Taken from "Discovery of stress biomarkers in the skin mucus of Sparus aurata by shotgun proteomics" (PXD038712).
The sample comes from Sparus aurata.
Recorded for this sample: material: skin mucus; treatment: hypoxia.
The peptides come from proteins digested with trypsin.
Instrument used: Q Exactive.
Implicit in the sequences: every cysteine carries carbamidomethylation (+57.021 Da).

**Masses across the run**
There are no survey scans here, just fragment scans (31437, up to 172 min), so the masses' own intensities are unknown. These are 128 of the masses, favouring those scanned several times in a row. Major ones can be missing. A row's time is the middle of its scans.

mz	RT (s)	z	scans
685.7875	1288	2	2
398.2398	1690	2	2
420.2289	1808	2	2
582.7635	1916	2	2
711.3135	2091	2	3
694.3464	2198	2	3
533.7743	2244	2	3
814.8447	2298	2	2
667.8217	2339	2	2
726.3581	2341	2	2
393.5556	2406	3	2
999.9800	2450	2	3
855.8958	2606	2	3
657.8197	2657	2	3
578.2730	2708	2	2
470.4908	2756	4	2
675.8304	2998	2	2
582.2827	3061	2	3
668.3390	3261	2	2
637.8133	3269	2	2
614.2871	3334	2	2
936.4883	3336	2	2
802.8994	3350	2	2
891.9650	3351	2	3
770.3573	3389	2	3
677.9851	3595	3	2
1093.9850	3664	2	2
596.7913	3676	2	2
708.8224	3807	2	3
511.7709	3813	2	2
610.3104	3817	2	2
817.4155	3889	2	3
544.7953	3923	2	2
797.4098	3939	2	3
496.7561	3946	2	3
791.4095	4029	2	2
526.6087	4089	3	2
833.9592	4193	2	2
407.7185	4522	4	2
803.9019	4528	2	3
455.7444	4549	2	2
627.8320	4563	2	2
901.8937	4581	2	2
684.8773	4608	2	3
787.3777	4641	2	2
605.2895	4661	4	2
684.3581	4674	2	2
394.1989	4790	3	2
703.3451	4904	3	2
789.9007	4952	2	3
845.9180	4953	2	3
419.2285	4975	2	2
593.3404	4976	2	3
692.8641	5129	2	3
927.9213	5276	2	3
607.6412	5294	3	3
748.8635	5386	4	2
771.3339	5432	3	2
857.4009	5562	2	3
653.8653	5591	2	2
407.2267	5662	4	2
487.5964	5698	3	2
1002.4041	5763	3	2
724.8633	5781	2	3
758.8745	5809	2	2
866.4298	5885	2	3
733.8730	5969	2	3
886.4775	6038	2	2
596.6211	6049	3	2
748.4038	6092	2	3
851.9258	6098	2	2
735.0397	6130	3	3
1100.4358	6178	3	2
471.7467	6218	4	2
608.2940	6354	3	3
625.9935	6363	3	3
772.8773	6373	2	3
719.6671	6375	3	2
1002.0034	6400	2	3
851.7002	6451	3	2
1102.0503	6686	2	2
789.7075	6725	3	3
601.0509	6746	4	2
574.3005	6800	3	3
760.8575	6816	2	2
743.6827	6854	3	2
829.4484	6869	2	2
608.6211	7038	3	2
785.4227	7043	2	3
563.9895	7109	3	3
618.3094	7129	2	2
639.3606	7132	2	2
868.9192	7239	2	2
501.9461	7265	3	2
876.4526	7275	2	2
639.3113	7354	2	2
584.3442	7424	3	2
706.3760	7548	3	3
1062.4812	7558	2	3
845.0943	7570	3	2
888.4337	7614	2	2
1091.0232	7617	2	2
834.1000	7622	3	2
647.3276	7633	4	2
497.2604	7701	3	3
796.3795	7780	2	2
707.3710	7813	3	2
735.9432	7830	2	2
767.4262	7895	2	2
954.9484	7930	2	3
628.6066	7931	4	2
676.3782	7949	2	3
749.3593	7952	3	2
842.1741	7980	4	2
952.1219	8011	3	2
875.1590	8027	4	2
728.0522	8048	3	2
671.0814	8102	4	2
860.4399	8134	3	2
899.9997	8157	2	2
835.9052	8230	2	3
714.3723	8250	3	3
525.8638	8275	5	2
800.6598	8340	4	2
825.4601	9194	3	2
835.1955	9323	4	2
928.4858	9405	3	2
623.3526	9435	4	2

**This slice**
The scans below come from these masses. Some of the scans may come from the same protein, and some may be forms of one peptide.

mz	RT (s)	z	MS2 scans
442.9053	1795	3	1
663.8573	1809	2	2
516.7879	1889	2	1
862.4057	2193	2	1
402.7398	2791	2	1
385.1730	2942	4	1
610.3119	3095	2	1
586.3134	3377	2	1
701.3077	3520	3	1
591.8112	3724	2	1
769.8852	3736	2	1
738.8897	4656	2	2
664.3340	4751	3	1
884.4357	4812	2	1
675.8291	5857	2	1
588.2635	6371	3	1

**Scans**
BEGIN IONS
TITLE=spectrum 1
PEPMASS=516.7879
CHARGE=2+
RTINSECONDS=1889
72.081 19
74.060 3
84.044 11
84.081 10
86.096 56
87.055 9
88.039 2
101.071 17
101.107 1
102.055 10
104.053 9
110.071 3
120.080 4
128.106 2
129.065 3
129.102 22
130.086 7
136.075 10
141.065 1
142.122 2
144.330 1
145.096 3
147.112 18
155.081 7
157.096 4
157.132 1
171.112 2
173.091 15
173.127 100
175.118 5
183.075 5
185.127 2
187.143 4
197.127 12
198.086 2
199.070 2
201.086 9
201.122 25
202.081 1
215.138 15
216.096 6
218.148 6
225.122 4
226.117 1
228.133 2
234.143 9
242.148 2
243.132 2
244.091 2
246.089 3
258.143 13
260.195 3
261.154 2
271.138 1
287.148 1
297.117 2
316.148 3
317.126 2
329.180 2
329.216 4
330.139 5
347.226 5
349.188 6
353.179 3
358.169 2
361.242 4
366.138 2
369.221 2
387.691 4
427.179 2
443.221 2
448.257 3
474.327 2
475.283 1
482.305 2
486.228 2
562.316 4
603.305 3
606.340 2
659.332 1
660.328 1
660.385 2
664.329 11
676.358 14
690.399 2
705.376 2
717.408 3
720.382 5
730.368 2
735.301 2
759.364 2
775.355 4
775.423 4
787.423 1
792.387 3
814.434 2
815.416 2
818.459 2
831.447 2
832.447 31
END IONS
Ions assigned: y1 (147.112); y2 (234.143); y3 (347.226); y4 (475.283); y5 (562.316); y6 (676.358); y7 (775.423); y8 (832.447); b2 (201.122); b3 (258.143); y1-H2O (129.102); y1-NH3 (130.086); y3-H2O (329.216); y6-NH3 (659.332); y8-H2O (814.434); y8-NH3 (815.416); a2 (173.127); internal-GV (157.096); internal-LG (171.112); internal-SQ-H2O (198.086); internal-NS (202.081); internal-SQ (216.096); internal-QI (242.148); internal-GVN (271.138); internal-SQI (329.180); internal-NSQ (330.139); internal-GVNS (358.169); internal-NSQI (443.221); imm. V (72.081); imm. Q-NH3 (84.044); imm. K-NH3 (84.081); imm. L/I (86.096); imm. N (87.055); imm. Q (101.071); imm. K (101.107)
Peptide call: SLGVNSQISK (confident)
Source protein: Phospholipase A2-activating protein (PLAA, A0A671YXC1)

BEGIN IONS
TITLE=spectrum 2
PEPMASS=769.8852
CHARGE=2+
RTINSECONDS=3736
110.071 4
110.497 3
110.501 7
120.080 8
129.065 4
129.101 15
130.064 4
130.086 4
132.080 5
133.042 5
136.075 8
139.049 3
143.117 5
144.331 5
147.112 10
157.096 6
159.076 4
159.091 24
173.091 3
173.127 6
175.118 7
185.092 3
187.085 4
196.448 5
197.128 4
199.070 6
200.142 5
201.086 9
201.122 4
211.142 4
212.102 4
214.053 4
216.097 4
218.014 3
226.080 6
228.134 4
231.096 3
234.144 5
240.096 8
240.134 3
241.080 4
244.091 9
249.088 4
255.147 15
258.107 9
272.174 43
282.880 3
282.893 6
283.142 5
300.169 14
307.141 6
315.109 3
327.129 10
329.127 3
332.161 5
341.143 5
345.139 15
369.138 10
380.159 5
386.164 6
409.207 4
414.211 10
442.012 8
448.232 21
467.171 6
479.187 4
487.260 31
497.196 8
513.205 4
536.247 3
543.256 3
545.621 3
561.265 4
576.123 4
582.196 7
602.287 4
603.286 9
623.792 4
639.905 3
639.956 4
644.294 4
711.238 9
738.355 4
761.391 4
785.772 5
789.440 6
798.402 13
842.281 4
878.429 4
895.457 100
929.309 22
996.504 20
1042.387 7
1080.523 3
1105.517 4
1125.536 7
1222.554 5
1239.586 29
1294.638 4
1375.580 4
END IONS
Ions assigned: y1 (175.118); y4 (487.260); y5 (602.287); y7 (798.402); y8 (895.457); y8++ (448.232); y9 (996.504); y10 (1125.536); y11 (1239.586); b2 (300.169); b3 (414.211); b4 (543.256); b5 (644.294); y8-NH3 (878.429); y11-NH3 (1222.554); a2 (272.174); internal-PS-CO (157.096); internal-PS (185.092); internal-PV (197.128); internal-NE-CO (216.097); internal-NE-H2O (226.080); internal-IN (228.134); internal-ET (231.096); internal-NE (244.091); internal-NET-H2O (327.129); internal-DQP (341.143); internal-NET (345.139); internal-PPVD (409.207); imm. W (159.091)
Peptide call: WINETPPVDQPSR (confident)
Source protein: Serine/threonine-protein phosphatase 2A activator (PTPA, A0A671VC13)

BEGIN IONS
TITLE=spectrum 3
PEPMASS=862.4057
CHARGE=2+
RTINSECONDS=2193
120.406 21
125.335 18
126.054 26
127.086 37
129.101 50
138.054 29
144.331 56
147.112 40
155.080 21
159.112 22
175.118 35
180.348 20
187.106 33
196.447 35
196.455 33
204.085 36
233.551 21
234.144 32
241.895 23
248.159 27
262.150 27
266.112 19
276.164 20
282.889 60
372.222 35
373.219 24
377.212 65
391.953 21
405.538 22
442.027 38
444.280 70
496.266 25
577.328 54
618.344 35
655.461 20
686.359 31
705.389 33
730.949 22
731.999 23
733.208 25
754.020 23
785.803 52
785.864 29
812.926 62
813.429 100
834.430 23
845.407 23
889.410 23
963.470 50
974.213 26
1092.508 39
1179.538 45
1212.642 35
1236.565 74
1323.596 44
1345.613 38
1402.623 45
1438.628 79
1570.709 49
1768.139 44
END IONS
Ions assigned: y1 (175.118); y2 (276.164); y3 (377.212); y5 (577.328); y6 (705.389); y7 (834.430); y8 (963.470); y9 (1092.508); y10 (1179.538); y11 (1236.565); y12 (1323.596); y13 (1438.628); b2 (187.106); a2 (159.112)
Peptide call: VSVDSGSEEEQTVTTR (confident)
Source protein: Ankyrin 3 (ANK3, A0A671Z1G3)

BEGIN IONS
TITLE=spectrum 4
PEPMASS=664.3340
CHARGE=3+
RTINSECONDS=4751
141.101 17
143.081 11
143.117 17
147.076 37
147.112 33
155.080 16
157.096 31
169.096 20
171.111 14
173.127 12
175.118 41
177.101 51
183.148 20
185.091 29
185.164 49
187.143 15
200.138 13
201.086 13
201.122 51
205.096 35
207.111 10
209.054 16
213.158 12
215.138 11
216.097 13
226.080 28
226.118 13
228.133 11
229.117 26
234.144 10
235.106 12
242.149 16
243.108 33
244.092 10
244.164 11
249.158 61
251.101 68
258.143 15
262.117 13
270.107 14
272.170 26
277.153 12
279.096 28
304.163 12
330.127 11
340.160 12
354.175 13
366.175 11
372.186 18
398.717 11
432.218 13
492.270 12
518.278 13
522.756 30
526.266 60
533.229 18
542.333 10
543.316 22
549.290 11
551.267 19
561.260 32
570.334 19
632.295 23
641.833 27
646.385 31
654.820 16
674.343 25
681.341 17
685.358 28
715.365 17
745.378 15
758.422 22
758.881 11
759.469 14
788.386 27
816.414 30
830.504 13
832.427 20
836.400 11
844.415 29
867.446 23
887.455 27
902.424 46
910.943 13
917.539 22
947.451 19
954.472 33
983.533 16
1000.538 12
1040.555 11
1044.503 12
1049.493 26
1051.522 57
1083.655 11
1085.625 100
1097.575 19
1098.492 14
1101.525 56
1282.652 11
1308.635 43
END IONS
Ions assigned: y1 (147.112); y7 (758.422); y10 (983.533); y10++ (492.270); y11 (1040.555); y12 (1097.575); y12++ (549.290); y15 (1282.652); y15++ (641.833); y16++ (715.365); y17++ (758.881); y19++ (844.415); b2 (205.096); b3 (304.163); y3-NH3++ (200.138); a2 (177.101)
Peptide call: GFVGNSFGGAGGPGAGGNNIRK (fairly confident)
Source protein: Heterogeneous nuclear ribonucleoprotein M (HNRNPM, A0A671YYM3)
Probable co-eluting peptide: VEGPDFDANLPR, charge 2, m/z 665.33; its peaks: y1 (175.118); b2 (229.117); y2 (272.170); y5 (570.334); y6 (685.358); y7 (832.427); y8 (947.451); y9 (1044.503); y10 (1101.525)

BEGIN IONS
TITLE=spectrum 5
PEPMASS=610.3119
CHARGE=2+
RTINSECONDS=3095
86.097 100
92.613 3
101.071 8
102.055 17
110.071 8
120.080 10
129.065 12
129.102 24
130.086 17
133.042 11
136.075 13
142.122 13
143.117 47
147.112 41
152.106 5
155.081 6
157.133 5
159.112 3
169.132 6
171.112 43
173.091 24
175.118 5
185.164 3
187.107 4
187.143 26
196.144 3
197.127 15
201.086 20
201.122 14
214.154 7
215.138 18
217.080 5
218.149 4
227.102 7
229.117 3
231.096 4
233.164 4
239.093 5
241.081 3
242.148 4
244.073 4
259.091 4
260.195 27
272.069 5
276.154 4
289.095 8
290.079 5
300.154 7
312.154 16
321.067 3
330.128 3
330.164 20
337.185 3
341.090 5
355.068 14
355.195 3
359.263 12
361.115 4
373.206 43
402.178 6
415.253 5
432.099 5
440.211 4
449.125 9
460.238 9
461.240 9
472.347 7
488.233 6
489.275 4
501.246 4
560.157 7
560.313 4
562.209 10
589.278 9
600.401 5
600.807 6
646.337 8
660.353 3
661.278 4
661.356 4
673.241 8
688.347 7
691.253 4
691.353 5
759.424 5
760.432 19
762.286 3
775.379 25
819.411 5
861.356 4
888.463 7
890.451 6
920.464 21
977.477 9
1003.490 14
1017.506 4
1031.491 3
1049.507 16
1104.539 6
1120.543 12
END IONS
Ions assigned: y1 (147.112); y2 (260.195); y3 (359.263); y4 (472.347); y5 (600.401); y6 (760.432); y7 (920.464); y8 (1049.507); y9 (1120.543); b2 (171.112); b3 (300.154); b7 (861.356); y1-H2O (129.102); y1-NH3 (130.086); y8-H2O (1031.491); a2 (143.117); internal-AEC (361.115); internal-CQL (402.178); internal-CCQ (449.125); internal-CQLV (501.246); internal-CCQL (562.209); imm. L/I (86.097); imm. Q (101.071); imm. E (102.055); imm. C(cam) (133.042)
Peptide call: VAECCQLVLK (confident)
Source protein: Phospholipase A2-activating protein (PLAA, A0A671YXC1)

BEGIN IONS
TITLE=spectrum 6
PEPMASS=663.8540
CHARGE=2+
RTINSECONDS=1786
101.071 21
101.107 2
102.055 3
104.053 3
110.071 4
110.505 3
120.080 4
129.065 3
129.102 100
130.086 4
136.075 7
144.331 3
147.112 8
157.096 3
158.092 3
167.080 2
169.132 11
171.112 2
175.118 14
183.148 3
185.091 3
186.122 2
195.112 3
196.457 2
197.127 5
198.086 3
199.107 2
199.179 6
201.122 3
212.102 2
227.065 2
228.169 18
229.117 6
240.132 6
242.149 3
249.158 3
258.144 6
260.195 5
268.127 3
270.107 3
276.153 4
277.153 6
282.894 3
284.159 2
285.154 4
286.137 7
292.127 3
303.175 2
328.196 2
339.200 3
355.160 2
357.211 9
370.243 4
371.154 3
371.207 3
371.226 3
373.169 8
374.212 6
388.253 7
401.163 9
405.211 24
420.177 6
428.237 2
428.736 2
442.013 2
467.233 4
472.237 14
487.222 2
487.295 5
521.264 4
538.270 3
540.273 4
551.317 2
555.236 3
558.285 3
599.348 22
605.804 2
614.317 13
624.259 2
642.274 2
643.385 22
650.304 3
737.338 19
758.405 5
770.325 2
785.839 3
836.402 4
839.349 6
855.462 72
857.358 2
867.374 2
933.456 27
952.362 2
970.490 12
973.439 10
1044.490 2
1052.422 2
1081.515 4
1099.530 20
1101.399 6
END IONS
Ions assigned: y1 (175.118); y2 (303.175); y3 (374.212); y4 (487.295); y6 (643.385); y7 (758.405); y8 (855.462); y8++ (428.237); y9 (970.490); y10 (1099.530); y11++ (614.317); b2 (228.169); b3 (357.211); b4 (472.237); y1-NH3 (158.092); y10-H2O (1081.515); y11-NH3++ (605.804); b3-H2O (339.200); internal-PDG (270.107); internal-KED-H2O (355.160); internal-KED (373.169); imm. Q (101.071); imm. K (101.107); imm. E (102.055); y8++ M+1 (428.736)
Peptide call: VKEDPDGVIAQR (confident)
Source protein: Heterogeneous nuclear ribonucleoprotein M (HNRNPM, A0A671YYM3)

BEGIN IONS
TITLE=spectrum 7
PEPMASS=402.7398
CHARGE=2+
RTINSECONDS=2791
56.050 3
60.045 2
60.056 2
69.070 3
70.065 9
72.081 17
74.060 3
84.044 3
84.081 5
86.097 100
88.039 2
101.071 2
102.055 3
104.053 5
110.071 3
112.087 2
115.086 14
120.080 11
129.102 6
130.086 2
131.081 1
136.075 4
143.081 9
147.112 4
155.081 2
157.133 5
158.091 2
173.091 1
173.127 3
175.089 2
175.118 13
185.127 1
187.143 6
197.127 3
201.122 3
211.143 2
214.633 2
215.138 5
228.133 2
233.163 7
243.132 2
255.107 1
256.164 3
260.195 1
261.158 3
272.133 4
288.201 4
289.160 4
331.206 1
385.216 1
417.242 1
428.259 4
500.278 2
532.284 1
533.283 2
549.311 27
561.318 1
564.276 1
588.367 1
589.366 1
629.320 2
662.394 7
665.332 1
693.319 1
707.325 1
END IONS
Ions assigned: y1 (175.118); y2 (289.160); y4 (549.311); y5 (662.394); b2 (143.081); b3 (256.164); y1-NH3 (158.091); y2-NH3 (272.133); y4-NH3 (532.284); b4-H2O (385.216); a2 (115.086); internal-AI-CO (157.133); internal-AI (185.127); internal-IN (228.133); internal-IF-CO (233.163); internal-IF (261.158); imm. L/I (86.097); imm. R-NH3 (112.087); imm. F (120.080)
Peptide call: AAIFINR (fairly confident)
Source protein: Fetuin B (LOC115591718, A0A671VS13)

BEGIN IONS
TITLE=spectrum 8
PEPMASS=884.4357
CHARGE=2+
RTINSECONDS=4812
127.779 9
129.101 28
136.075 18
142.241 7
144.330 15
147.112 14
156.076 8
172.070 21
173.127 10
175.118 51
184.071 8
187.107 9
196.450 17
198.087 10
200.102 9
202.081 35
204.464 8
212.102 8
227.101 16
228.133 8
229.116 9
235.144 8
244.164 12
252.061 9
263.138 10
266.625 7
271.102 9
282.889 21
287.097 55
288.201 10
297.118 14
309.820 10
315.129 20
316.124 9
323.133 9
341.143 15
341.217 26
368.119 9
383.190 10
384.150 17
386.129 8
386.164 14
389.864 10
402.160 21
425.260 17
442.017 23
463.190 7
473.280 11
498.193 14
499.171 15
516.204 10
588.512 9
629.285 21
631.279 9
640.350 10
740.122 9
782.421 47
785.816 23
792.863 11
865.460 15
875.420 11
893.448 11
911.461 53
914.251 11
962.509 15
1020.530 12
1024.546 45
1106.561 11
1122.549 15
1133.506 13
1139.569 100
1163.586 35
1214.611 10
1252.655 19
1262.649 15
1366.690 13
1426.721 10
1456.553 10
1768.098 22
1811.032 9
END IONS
Ions assigned: y1 (175.118); y2 (288.201); y3 (425.260); y7 (782.421); y8 (911.461); y9 (1024.546); y10 (1139.569); y11 (1252.655); y12 (1366.690); b3 (315.129); b4 (402.160); b5 (516.204); b6 (629.285); y8-H2O (893.448); y10-NH3 (1122.549); b3-H2O (297.118); b4-H2O (384.150); b5-H2O (498.193); b5-NH3 (499.171); parent-H2O++ (875.420); internal-NSN (316.124)
Peptide call: [+42.0106]-ASNSNIDIEGATQHLR (confident)
Source protein: Enhancer of mRNA-decapping protein 4 (EDC4, A0A671V9L7)

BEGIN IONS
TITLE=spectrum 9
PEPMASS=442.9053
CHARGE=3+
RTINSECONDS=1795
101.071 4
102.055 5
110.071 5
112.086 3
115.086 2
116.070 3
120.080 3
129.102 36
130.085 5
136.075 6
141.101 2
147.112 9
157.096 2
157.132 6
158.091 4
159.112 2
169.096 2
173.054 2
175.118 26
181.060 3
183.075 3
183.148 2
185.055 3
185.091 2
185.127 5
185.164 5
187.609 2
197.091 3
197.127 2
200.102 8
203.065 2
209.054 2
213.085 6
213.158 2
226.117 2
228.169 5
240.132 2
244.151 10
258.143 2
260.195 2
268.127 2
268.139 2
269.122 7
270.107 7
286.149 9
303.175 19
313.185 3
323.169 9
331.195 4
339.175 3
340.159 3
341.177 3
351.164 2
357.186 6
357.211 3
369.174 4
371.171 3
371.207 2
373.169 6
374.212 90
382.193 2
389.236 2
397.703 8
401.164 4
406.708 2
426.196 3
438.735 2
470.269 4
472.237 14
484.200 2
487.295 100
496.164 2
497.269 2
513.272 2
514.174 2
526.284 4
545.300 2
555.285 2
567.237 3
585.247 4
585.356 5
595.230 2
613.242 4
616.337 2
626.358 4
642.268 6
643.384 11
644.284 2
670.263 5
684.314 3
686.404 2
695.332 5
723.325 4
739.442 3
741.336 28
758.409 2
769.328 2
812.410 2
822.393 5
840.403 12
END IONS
Same neutral mass as scan 6, in a different charge state and at about the same time. Recurring here: scan 6's b3, b4, y1, y2, y3, y4, y6 and y7.
Ions assigned: y1 (175.118); y2 (303.175); y3 (374.212); y3++ (187.609); y4 (487.295); y4++ (244.151); y6 (643.384); y7 (758.409); b2 (228.169); b3 (357.211); b4 (472.237); b6 (684.314); b7 (741.336); b7++ (371.171); b8 (840.403); y1-NH3 (158.091); y2-NH3 (286.149); y3-NH3 (357.186); y4-NH3 (470.269); y6-NH3 (626.358); b7-H2O (723.325); b8-H2O (822.393); a8 (812.410); internal-GV-CO (129.102); internal-GV (157.096); internal-IA-CO (157.132); internal-DG (173.054); internal-DP-CO (185.091); internal-IA (185.127); internal-VI-CO (185.164); internal-AQ (200.102); internal-DP (213.085); internal-VI (213.158); internal-KE-H2O (240.132); internal-KE (258.143); internal-PDG (270.107); internal-IAQ (313.185); internal-PDGV (369.174); internal-KED (373.169); imm. Q (101.071); imm. E (102.055); imm. R-NH3 (112.086)
Peptide call: VKEDPDGVIAQR (fairly confident)
Source protein: Heterogeneous nuclear ribonucleoprotein M (HNRNPM, A0A671YYM3)

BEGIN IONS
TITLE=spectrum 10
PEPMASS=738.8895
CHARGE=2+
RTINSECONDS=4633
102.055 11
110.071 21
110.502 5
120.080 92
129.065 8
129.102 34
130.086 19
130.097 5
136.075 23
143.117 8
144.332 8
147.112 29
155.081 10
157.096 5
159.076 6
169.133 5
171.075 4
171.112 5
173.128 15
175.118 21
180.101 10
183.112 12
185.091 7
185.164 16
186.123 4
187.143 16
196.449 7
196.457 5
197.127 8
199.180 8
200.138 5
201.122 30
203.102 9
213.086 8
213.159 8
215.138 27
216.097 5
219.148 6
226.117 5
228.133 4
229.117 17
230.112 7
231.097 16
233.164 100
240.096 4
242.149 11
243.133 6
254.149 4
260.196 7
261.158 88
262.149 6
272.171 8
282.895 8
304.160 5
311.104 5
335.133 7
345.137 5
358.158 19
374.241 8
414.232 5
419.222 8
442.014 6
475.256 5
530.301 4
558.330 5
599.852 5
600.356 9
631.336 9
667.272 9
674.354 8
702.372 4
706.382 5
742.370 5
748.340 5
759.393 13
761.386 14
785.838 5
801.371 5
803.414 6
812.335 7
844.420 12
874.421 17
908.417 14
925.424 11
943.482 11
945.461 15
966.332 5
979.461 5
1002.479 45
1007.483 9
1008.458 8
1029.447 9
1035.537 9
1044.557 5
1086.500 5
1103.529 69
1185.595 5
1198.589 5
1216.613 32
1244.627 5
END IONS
Ions assigned: y1 (147.112); y2 (260.196); y5 (631.336); y6 (759.393); y7 (874.421); y8 (945.461); y9 (1002.479); y10 (1103.529); y11 (1216.613); b2 (261.158); b3 (374.241); y1-H2O (129.102); y1-NH3 (130.086); y6-NH3 (742.370); y10-NH3 (1086.500); y11-H2O (1198.589); a2 (233.164); internal-GA (129.065); internal-TG (159.076); internal-IT-CO (187.143); internal-IT-H2O (197.127); internal-IT (215.138); internal-TGA (230.112); internal-EL (243.133); internal-TGAD (345.137); imm. E (102.055); imm. F (120.080)
Peptide call: FLITGADQNQELK (confident)
Source protein: Enhancer of mRNA-decapping protein 4 (EDC4, A0A671V9L7)

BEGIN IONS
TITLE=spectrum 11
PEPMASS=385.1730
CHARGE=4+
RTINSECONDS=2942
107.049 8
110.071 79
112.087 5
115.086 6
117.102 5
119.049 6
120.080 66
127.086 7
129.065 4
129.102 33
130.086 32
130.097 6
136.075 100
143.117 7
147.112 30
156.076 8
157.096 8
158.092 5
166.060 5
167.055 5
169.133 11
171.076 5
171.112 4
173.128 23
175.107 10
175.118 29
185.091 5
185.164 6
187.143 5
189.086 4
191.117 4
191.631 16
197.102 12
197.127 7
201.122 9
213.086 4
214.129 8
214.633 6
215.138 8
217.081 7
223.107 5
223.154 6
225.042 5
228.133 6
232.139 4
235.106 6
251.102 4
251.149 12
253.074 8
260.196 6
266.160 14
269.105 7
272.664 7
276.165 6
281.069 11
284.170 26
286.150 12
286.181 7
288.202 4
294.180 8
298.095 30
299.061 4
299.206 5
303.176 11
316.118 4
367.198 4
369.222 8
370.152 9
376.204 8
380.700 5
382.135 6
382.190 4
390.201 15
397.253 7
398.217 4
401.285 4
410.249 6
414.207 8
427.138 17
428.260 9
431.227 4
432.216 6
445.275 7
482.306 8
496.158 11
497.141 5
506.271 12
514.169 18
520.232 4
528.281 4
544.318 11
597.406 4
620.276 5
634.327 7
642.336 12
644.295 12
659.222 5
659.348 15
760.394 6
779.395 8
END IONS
Ions assigned: y1 (147.112); y2 (284.170); y3 (397.253); y4 (544.318); y4++ (272.664); y5 (659.348); y6 (760.394); y6++ (380.700); y7++ (431.227); b2 (298.095); b3 (427.138); b4 (514.169); y1-H2O (129.102); y1-NH3 (130.086); y2-H2O (266.160); b4-H2O (496.158); b5-H2O (659.222); internal-ES-CO (189.086); internal-ES (217.081); internal-SY-CO (223.107); internal-IH-CO (223.154); internal-SY (251.102); internal-IH (251.149); internal-FIH (398.217); imm. H (110.071); imm. F (120.080); imm. Y (136.075)
Peptide call: CHESYTTDFIHK (confident)
Source protein: ATP-dependent 6-phosphofructokinase (PFKL, A0A671Z490)

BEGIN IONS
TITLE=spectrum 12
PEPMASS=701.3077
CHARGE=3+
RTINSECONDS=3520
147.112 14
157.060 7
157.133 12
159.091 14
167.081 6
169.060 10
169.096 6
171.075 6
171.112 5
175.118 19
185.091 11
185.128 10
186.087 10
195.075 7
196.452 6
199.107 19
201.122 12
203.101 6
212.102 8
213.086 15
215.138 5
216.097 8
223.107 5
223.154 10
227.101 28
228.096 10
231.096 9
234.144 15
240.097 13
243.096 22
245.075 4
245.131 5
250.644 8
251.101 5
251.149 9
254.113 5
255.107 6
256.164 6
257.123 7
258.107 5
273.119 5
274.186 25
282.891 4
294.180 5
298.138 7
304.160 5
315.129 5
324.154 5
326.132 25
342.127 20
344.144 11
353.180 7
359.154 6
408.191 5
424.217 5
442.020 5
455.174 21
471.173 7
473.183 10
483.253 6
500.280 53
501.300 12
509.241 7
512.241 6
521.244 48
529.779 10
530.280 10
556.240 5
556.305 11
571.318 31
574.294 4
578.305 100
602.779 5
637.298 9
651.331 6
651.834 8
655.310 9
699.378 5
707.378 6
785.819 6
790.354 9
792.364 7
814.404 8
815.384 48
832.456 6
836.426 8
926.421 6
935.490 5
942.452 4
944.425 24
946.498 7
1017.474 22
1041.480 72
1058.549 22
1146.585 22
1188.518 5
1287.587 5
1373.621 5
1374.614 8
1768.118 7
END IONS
Ions assigned: y1 (175.118); y2 (274.186); y4 (500.280); y4++ (250.644); y5 (571.318); y7 (815.384); y8 (944.425); y9 (1041.480); y9++ (521.244); y13 (1373.621); b2 (243.096); b3 (344.144); b4 (473.183); y4-NH3 (483.253); y8-H2O (926.421); y9-H2O++ (512.241); b3-H2O (326.132); b4-H2O (455.174); internal-QSG-H2O (255.107); internal-QSG (273.119); internal-EAP (298.138); internal-PED (342.127); internal-TEQ (359.154); internal-PEDE (471.173); y13 M+1 (1374.614)
Peptide call: [+42.0106]-AETEQQSGSTPEDEAPEVR (confident)
Source protein: Serine/threonine-protein phosphatase 2A activator (PTPA, A0A671VC13)

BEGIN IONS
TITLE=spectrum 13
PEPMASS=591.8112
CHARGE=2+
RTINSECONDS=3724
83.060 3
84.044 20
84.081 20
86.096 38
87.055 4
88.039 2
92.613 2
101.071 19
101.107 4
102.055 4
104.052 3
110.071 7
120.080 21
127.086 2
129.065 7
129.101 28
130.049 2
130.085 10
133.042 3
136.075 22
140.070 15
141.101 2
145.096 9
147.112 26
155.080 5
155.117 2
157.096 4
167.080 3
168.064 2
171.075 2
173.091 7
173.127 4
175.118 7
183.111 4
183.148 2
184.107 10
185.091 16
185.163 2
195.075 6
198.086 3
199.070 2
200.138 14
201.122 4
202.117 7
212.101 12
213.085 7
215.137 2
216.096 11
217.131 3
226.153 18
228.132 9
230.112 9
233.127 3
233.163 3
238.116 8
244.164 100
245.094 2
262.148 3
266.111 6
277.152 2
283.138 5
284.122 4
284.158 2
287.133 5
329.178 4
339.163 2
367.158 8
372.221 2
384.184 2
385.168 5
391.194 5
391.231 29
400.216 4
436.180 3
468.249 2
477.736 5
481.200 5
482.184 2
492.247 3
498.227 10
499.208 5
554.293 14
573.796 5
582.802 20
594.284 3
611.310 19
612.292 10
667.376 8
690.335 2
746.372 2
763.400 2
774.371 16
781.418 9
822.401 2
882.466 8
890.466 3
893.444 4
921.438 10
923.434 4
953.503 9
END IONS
Ions assigned: y1 (147.112); y2 (244.164); y3 (391.231); y4 (554.293); y5 (667.376); y6 (781.418); y7 (882.466); y8 (953.503); b2 (230.112); y1-H2O (129.101); y1-NH3 (130.085); y2-H2O (226.153); y8-H2O++ (468.249); b2-H2O (212.101); b2-NH3 (213.085); b3-H2O (283.138); b3-NH3 (284.122); b4-H2O (384.184); b4-NH3 (385.168); b5-H2O (498.227); b5-NH3 (499.208); b6-H2O (611.310); b6-NH3 (612.292); b7-H2O (774.371); b8-H2O (921.438); a1 (101.071); a2 (202.117); parent-H2O++ (582.802); internal-TA-CO (145.096); internal-TA-H2O (155.080); internal-TA (173.091); internal-TN-H2O (198.086); internal-NI-CO (200.138); internal-TN (216.096); internal-NI (228.132); internal-IY (277.152); internal-ATN (287.133); internal-TNI (329.178); internal-NIY (391.194); internal-ATNI (400.216); imm. Q-NH3 (84.044); imm. K-NH3 (84.081); imm. L/I (86.096); imm. N (87.055); imm. K (101.107); imm. F (120.080); imm. Y (136.075)
Peptide call: QTATNIYFPK (confident)
Source protein: Phospholipase A2-activating protein (PLAA, A0A671YXC1)

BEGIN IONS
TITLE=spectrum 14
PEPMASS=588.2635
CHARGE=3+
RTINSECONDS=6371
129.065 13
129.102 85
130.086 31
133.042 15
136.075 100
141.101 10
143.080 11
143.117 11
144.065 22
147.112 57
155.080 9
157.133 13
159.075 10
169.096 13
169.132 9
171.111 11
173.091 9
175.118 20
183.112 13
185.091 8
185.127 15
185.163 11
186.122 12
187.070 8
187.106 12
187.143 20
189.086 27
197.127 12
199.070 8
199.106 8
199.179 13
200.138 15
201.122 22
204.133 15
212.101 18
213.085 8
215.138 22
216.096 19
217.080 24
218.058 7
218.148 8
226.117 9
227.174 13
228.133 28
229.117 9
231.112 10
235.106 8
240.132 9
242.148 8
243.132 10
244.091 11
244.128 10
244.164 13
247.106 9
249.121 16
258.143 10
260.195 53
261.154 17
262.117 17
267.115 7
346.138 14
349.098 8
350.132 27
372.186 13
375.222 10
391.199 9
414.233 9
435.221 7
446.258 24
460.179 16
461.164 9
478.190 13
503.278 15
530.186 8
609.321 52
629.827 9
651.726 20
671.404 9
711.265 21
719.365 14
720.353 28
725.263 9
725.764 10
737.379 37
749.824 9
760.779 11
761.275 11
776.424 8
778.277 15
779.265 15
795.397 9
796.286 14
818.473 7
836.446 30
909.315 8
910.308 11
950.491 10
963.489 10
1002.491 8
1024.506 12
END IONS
Ions assigned: y1 (147.112); y2 (260.195); y3 (375.222); y4 (446.258); y5 (609.321); y6 (737.379); y7 (836.446); y9 (1024.506); b2 (217.080); b4 (478.190); b7 (796.286); y1-H2O (129.102); y1-NH3 (130.086); y6-H2O (719.365); y6-NH3 (720.353); b2-H2O (199.070); b3-H2O (346.138); b4-H2O (460.179); b4-NH3 (461.164); b7-H2O (778.277); b7-NH3 (779.265); b8-H2O (909.315); b8-NH3 (910.308); a2 (189.086); internal-CGM (349.098); internal-YAD (350.132); imm. C(cam) (133.042); imm. Y (136.075)
Peptide call: DTFNTCGMVQYADIK (confident)
Source protein: Heterogeneous nuclear ribonucleoprotein M (HNRNPM, A0A671YYM3)

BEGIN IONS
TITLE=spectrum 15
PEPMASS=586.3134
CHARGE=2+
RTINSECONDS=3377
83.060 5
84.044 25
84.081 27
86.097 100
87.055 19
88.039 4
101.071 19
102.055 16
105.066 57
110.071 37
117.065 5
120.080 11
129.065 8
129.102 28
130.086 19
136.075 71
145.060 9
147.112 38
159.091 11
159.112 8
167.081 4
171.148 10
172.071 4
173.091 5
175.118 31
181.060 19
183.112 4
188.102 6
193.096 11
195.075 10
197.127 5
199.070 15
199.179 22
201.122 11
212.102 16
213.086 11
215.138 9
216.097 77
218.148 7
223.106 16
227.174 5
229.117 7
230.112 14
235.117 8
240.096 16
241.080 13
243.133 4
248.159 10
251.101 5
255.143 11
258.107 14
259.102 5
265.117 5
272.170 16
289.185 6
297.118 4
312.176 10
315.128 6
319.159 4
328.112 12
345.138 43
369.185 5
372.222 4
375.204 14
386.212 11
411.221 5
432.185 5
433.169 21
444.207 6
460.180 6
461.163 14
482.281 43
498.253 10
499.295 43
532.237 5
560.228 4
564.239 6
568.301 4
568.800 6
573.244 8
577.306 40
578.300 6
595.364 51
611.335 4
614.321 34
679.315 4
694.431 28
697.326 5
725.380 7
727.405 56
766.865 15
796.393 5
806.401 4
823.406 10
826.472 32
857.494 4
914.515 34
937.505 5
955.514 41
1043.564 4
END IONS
Ions assigned: y1 (175.118); y2 (312.176); y4 (482.281); y5 (595.364); y6 (694.431); y7 (857.494); y8 (914.515); y9 (1043.564); b2 (258.107); b3 (315.128); b2-H2O (240.096); b2-NH3 (241.080); b3-H2O (297.118); b4-H2O (460.180); b4-NH3 (461.163); b5-NH3 (560.228); a1 (101.071); a2 (230.112); parent-H2O++ (577.306); imm. E-H2O (84.044); imm. L/I (86.097); imm. E (102.055); imm. H (110.071); imm. Y (136.075)
Peptide call: QEGYVLGLHR (confident)
Source protein: Fetuin B (LOC115591718, A0A671VS13)
Probable co-eluting peptide: SQEVLDINPR, charge 2, m/z 585.81; its peaks: b2 (216.097); y2 (272.170); b3 (345.138); y3 (386.212); b4 (444.207); y4 (499.295); y5 (614.321); y6 (727.405); y7 (826.472); y8 (955.514)

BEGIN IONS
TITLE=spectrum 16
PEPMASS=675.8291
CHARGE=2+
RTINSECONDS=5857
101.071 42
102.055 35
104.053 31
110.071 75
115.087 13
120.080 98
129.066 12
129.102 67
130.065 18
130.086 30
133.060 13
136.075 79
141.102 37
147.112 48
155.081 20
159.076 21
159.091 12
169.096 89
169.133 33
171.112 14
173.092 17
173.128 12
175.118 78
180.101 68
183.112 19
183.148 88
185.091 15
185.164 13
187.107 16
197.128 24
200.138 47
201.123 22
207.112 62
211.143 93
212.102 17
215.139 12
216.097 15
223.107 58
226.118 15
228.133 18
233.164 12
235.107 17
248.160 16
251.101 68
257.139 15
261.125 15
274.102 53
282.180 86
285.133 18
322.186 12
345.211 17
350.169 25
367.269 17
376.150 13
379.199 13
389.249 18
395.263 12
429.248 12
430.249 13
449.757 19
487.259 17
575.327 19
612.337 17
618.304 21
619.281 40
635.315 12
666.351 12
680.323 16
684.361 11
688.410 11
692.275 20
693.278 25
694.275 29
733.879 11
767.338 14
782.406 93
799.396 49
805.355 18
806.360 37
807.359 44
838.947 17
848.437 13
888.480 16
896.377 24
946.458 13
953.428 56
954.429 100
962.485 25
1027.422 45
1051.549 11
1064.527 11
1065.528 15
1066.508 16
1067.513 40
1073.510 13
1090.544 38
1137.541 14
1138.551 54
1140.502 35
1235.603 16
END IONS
Ions assigned: y1 (147.112); y2 (248.160); y3 (379.199); y6 (767.338); y7 (896.377); y8 (1027.422); y9 (1140.502); y10++ (619.281); b2 (211.143); y1-H2O (129.102); y1-NH3 (130.086); b8-H2O (954.429); a2 (183.148); imm. E (102.055); imm. M (104.053)
Peptide call: LPLMECVEMTK (confident)
Source protein: ATP-dependent 6-phosphofructokinase (PFKL, A0A671Z490)

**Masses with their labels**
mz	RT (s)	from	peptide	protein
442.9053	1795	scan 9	VKEDPDGVIAQR	HNRNPM
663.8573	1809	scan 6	VKEDPDGVIAQR	HNRNPM
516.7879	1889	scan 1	SLGVNSQISK	PLAA
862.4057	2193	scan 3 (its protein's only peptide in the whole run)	VSVDSGSEEEQTVTTR	ANK3 (rests on one peptide)
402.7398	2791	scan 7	AAIFINR	Fetuin B (A0A671VS13)
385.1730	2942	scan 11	CHESYTTDFIHK	PFKL
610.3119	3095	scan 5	VAECCQLVLK	PLAA
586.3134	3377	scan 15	QEGYVLGLHR	Fetuin B (A0A671VS13)
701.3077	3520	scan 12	[+42.0106]-AETEQQSGSTPEDEAPEVR	PTPA
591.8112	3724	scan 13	QTATNIYFPK	PLAA
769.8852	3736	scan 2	WINETPPVDQPSR	PTPA
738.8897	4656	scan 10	FLITGADQNQELK	EDC4
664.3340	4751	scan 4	GFVGNSFGGAGGPGAGGNNIRK	HNRNPM
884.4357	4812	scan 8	[+42.0106]-ASNSNIDIEGATQHLR	EDC4
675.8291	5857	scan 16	LPLMECVEMTK	PFKL
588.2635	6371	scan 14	DTFNTCGMVQYADIK	HNRNPM

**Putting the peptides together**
- Scans 1, 5 and 13: 3 peptides of Phospholipase A2-activating protein (PLAA, A0A671YXC1). These scans cover residues 529-538, 768-777 and 787-796 of its 799 residues.
- Scans 2 and 12: 2 peptides of Serine/threonine-protein phosphatase 2A activator (PTPA, A0A671VC13). These scans cover residues 2-20 and 89-101 of its 324 residues.
- Scans 4, 6, 9 and 14: 3 peptides of Heterogeneous nuclear ribonucleoprotein M (HNRNPM, A0A671YYM3). These scans cover residues 144-155, 602-623 and 643-657 of its 702 residues.
- Scans 7 and 15: 2 peptides of Fetuin B (LOC115591718, A0A671VS13). These scans cover residues 137-146 and 200-206 of its 592 residues.
- Scans 8 and 10: 2 peptides of Enhancer of mRNA-decapping protein 4 (EDC4, A0A671V9L7). These scans cover residues 2-17 and 373-385 of its 1393 residues.
- Scans 11 and 16: 2 peptides of ATP-dependent 6-phosphofructokinase (PFKL, A0A671Z490). These scans cover residues 348-358 and 632-643 of its 782 residues.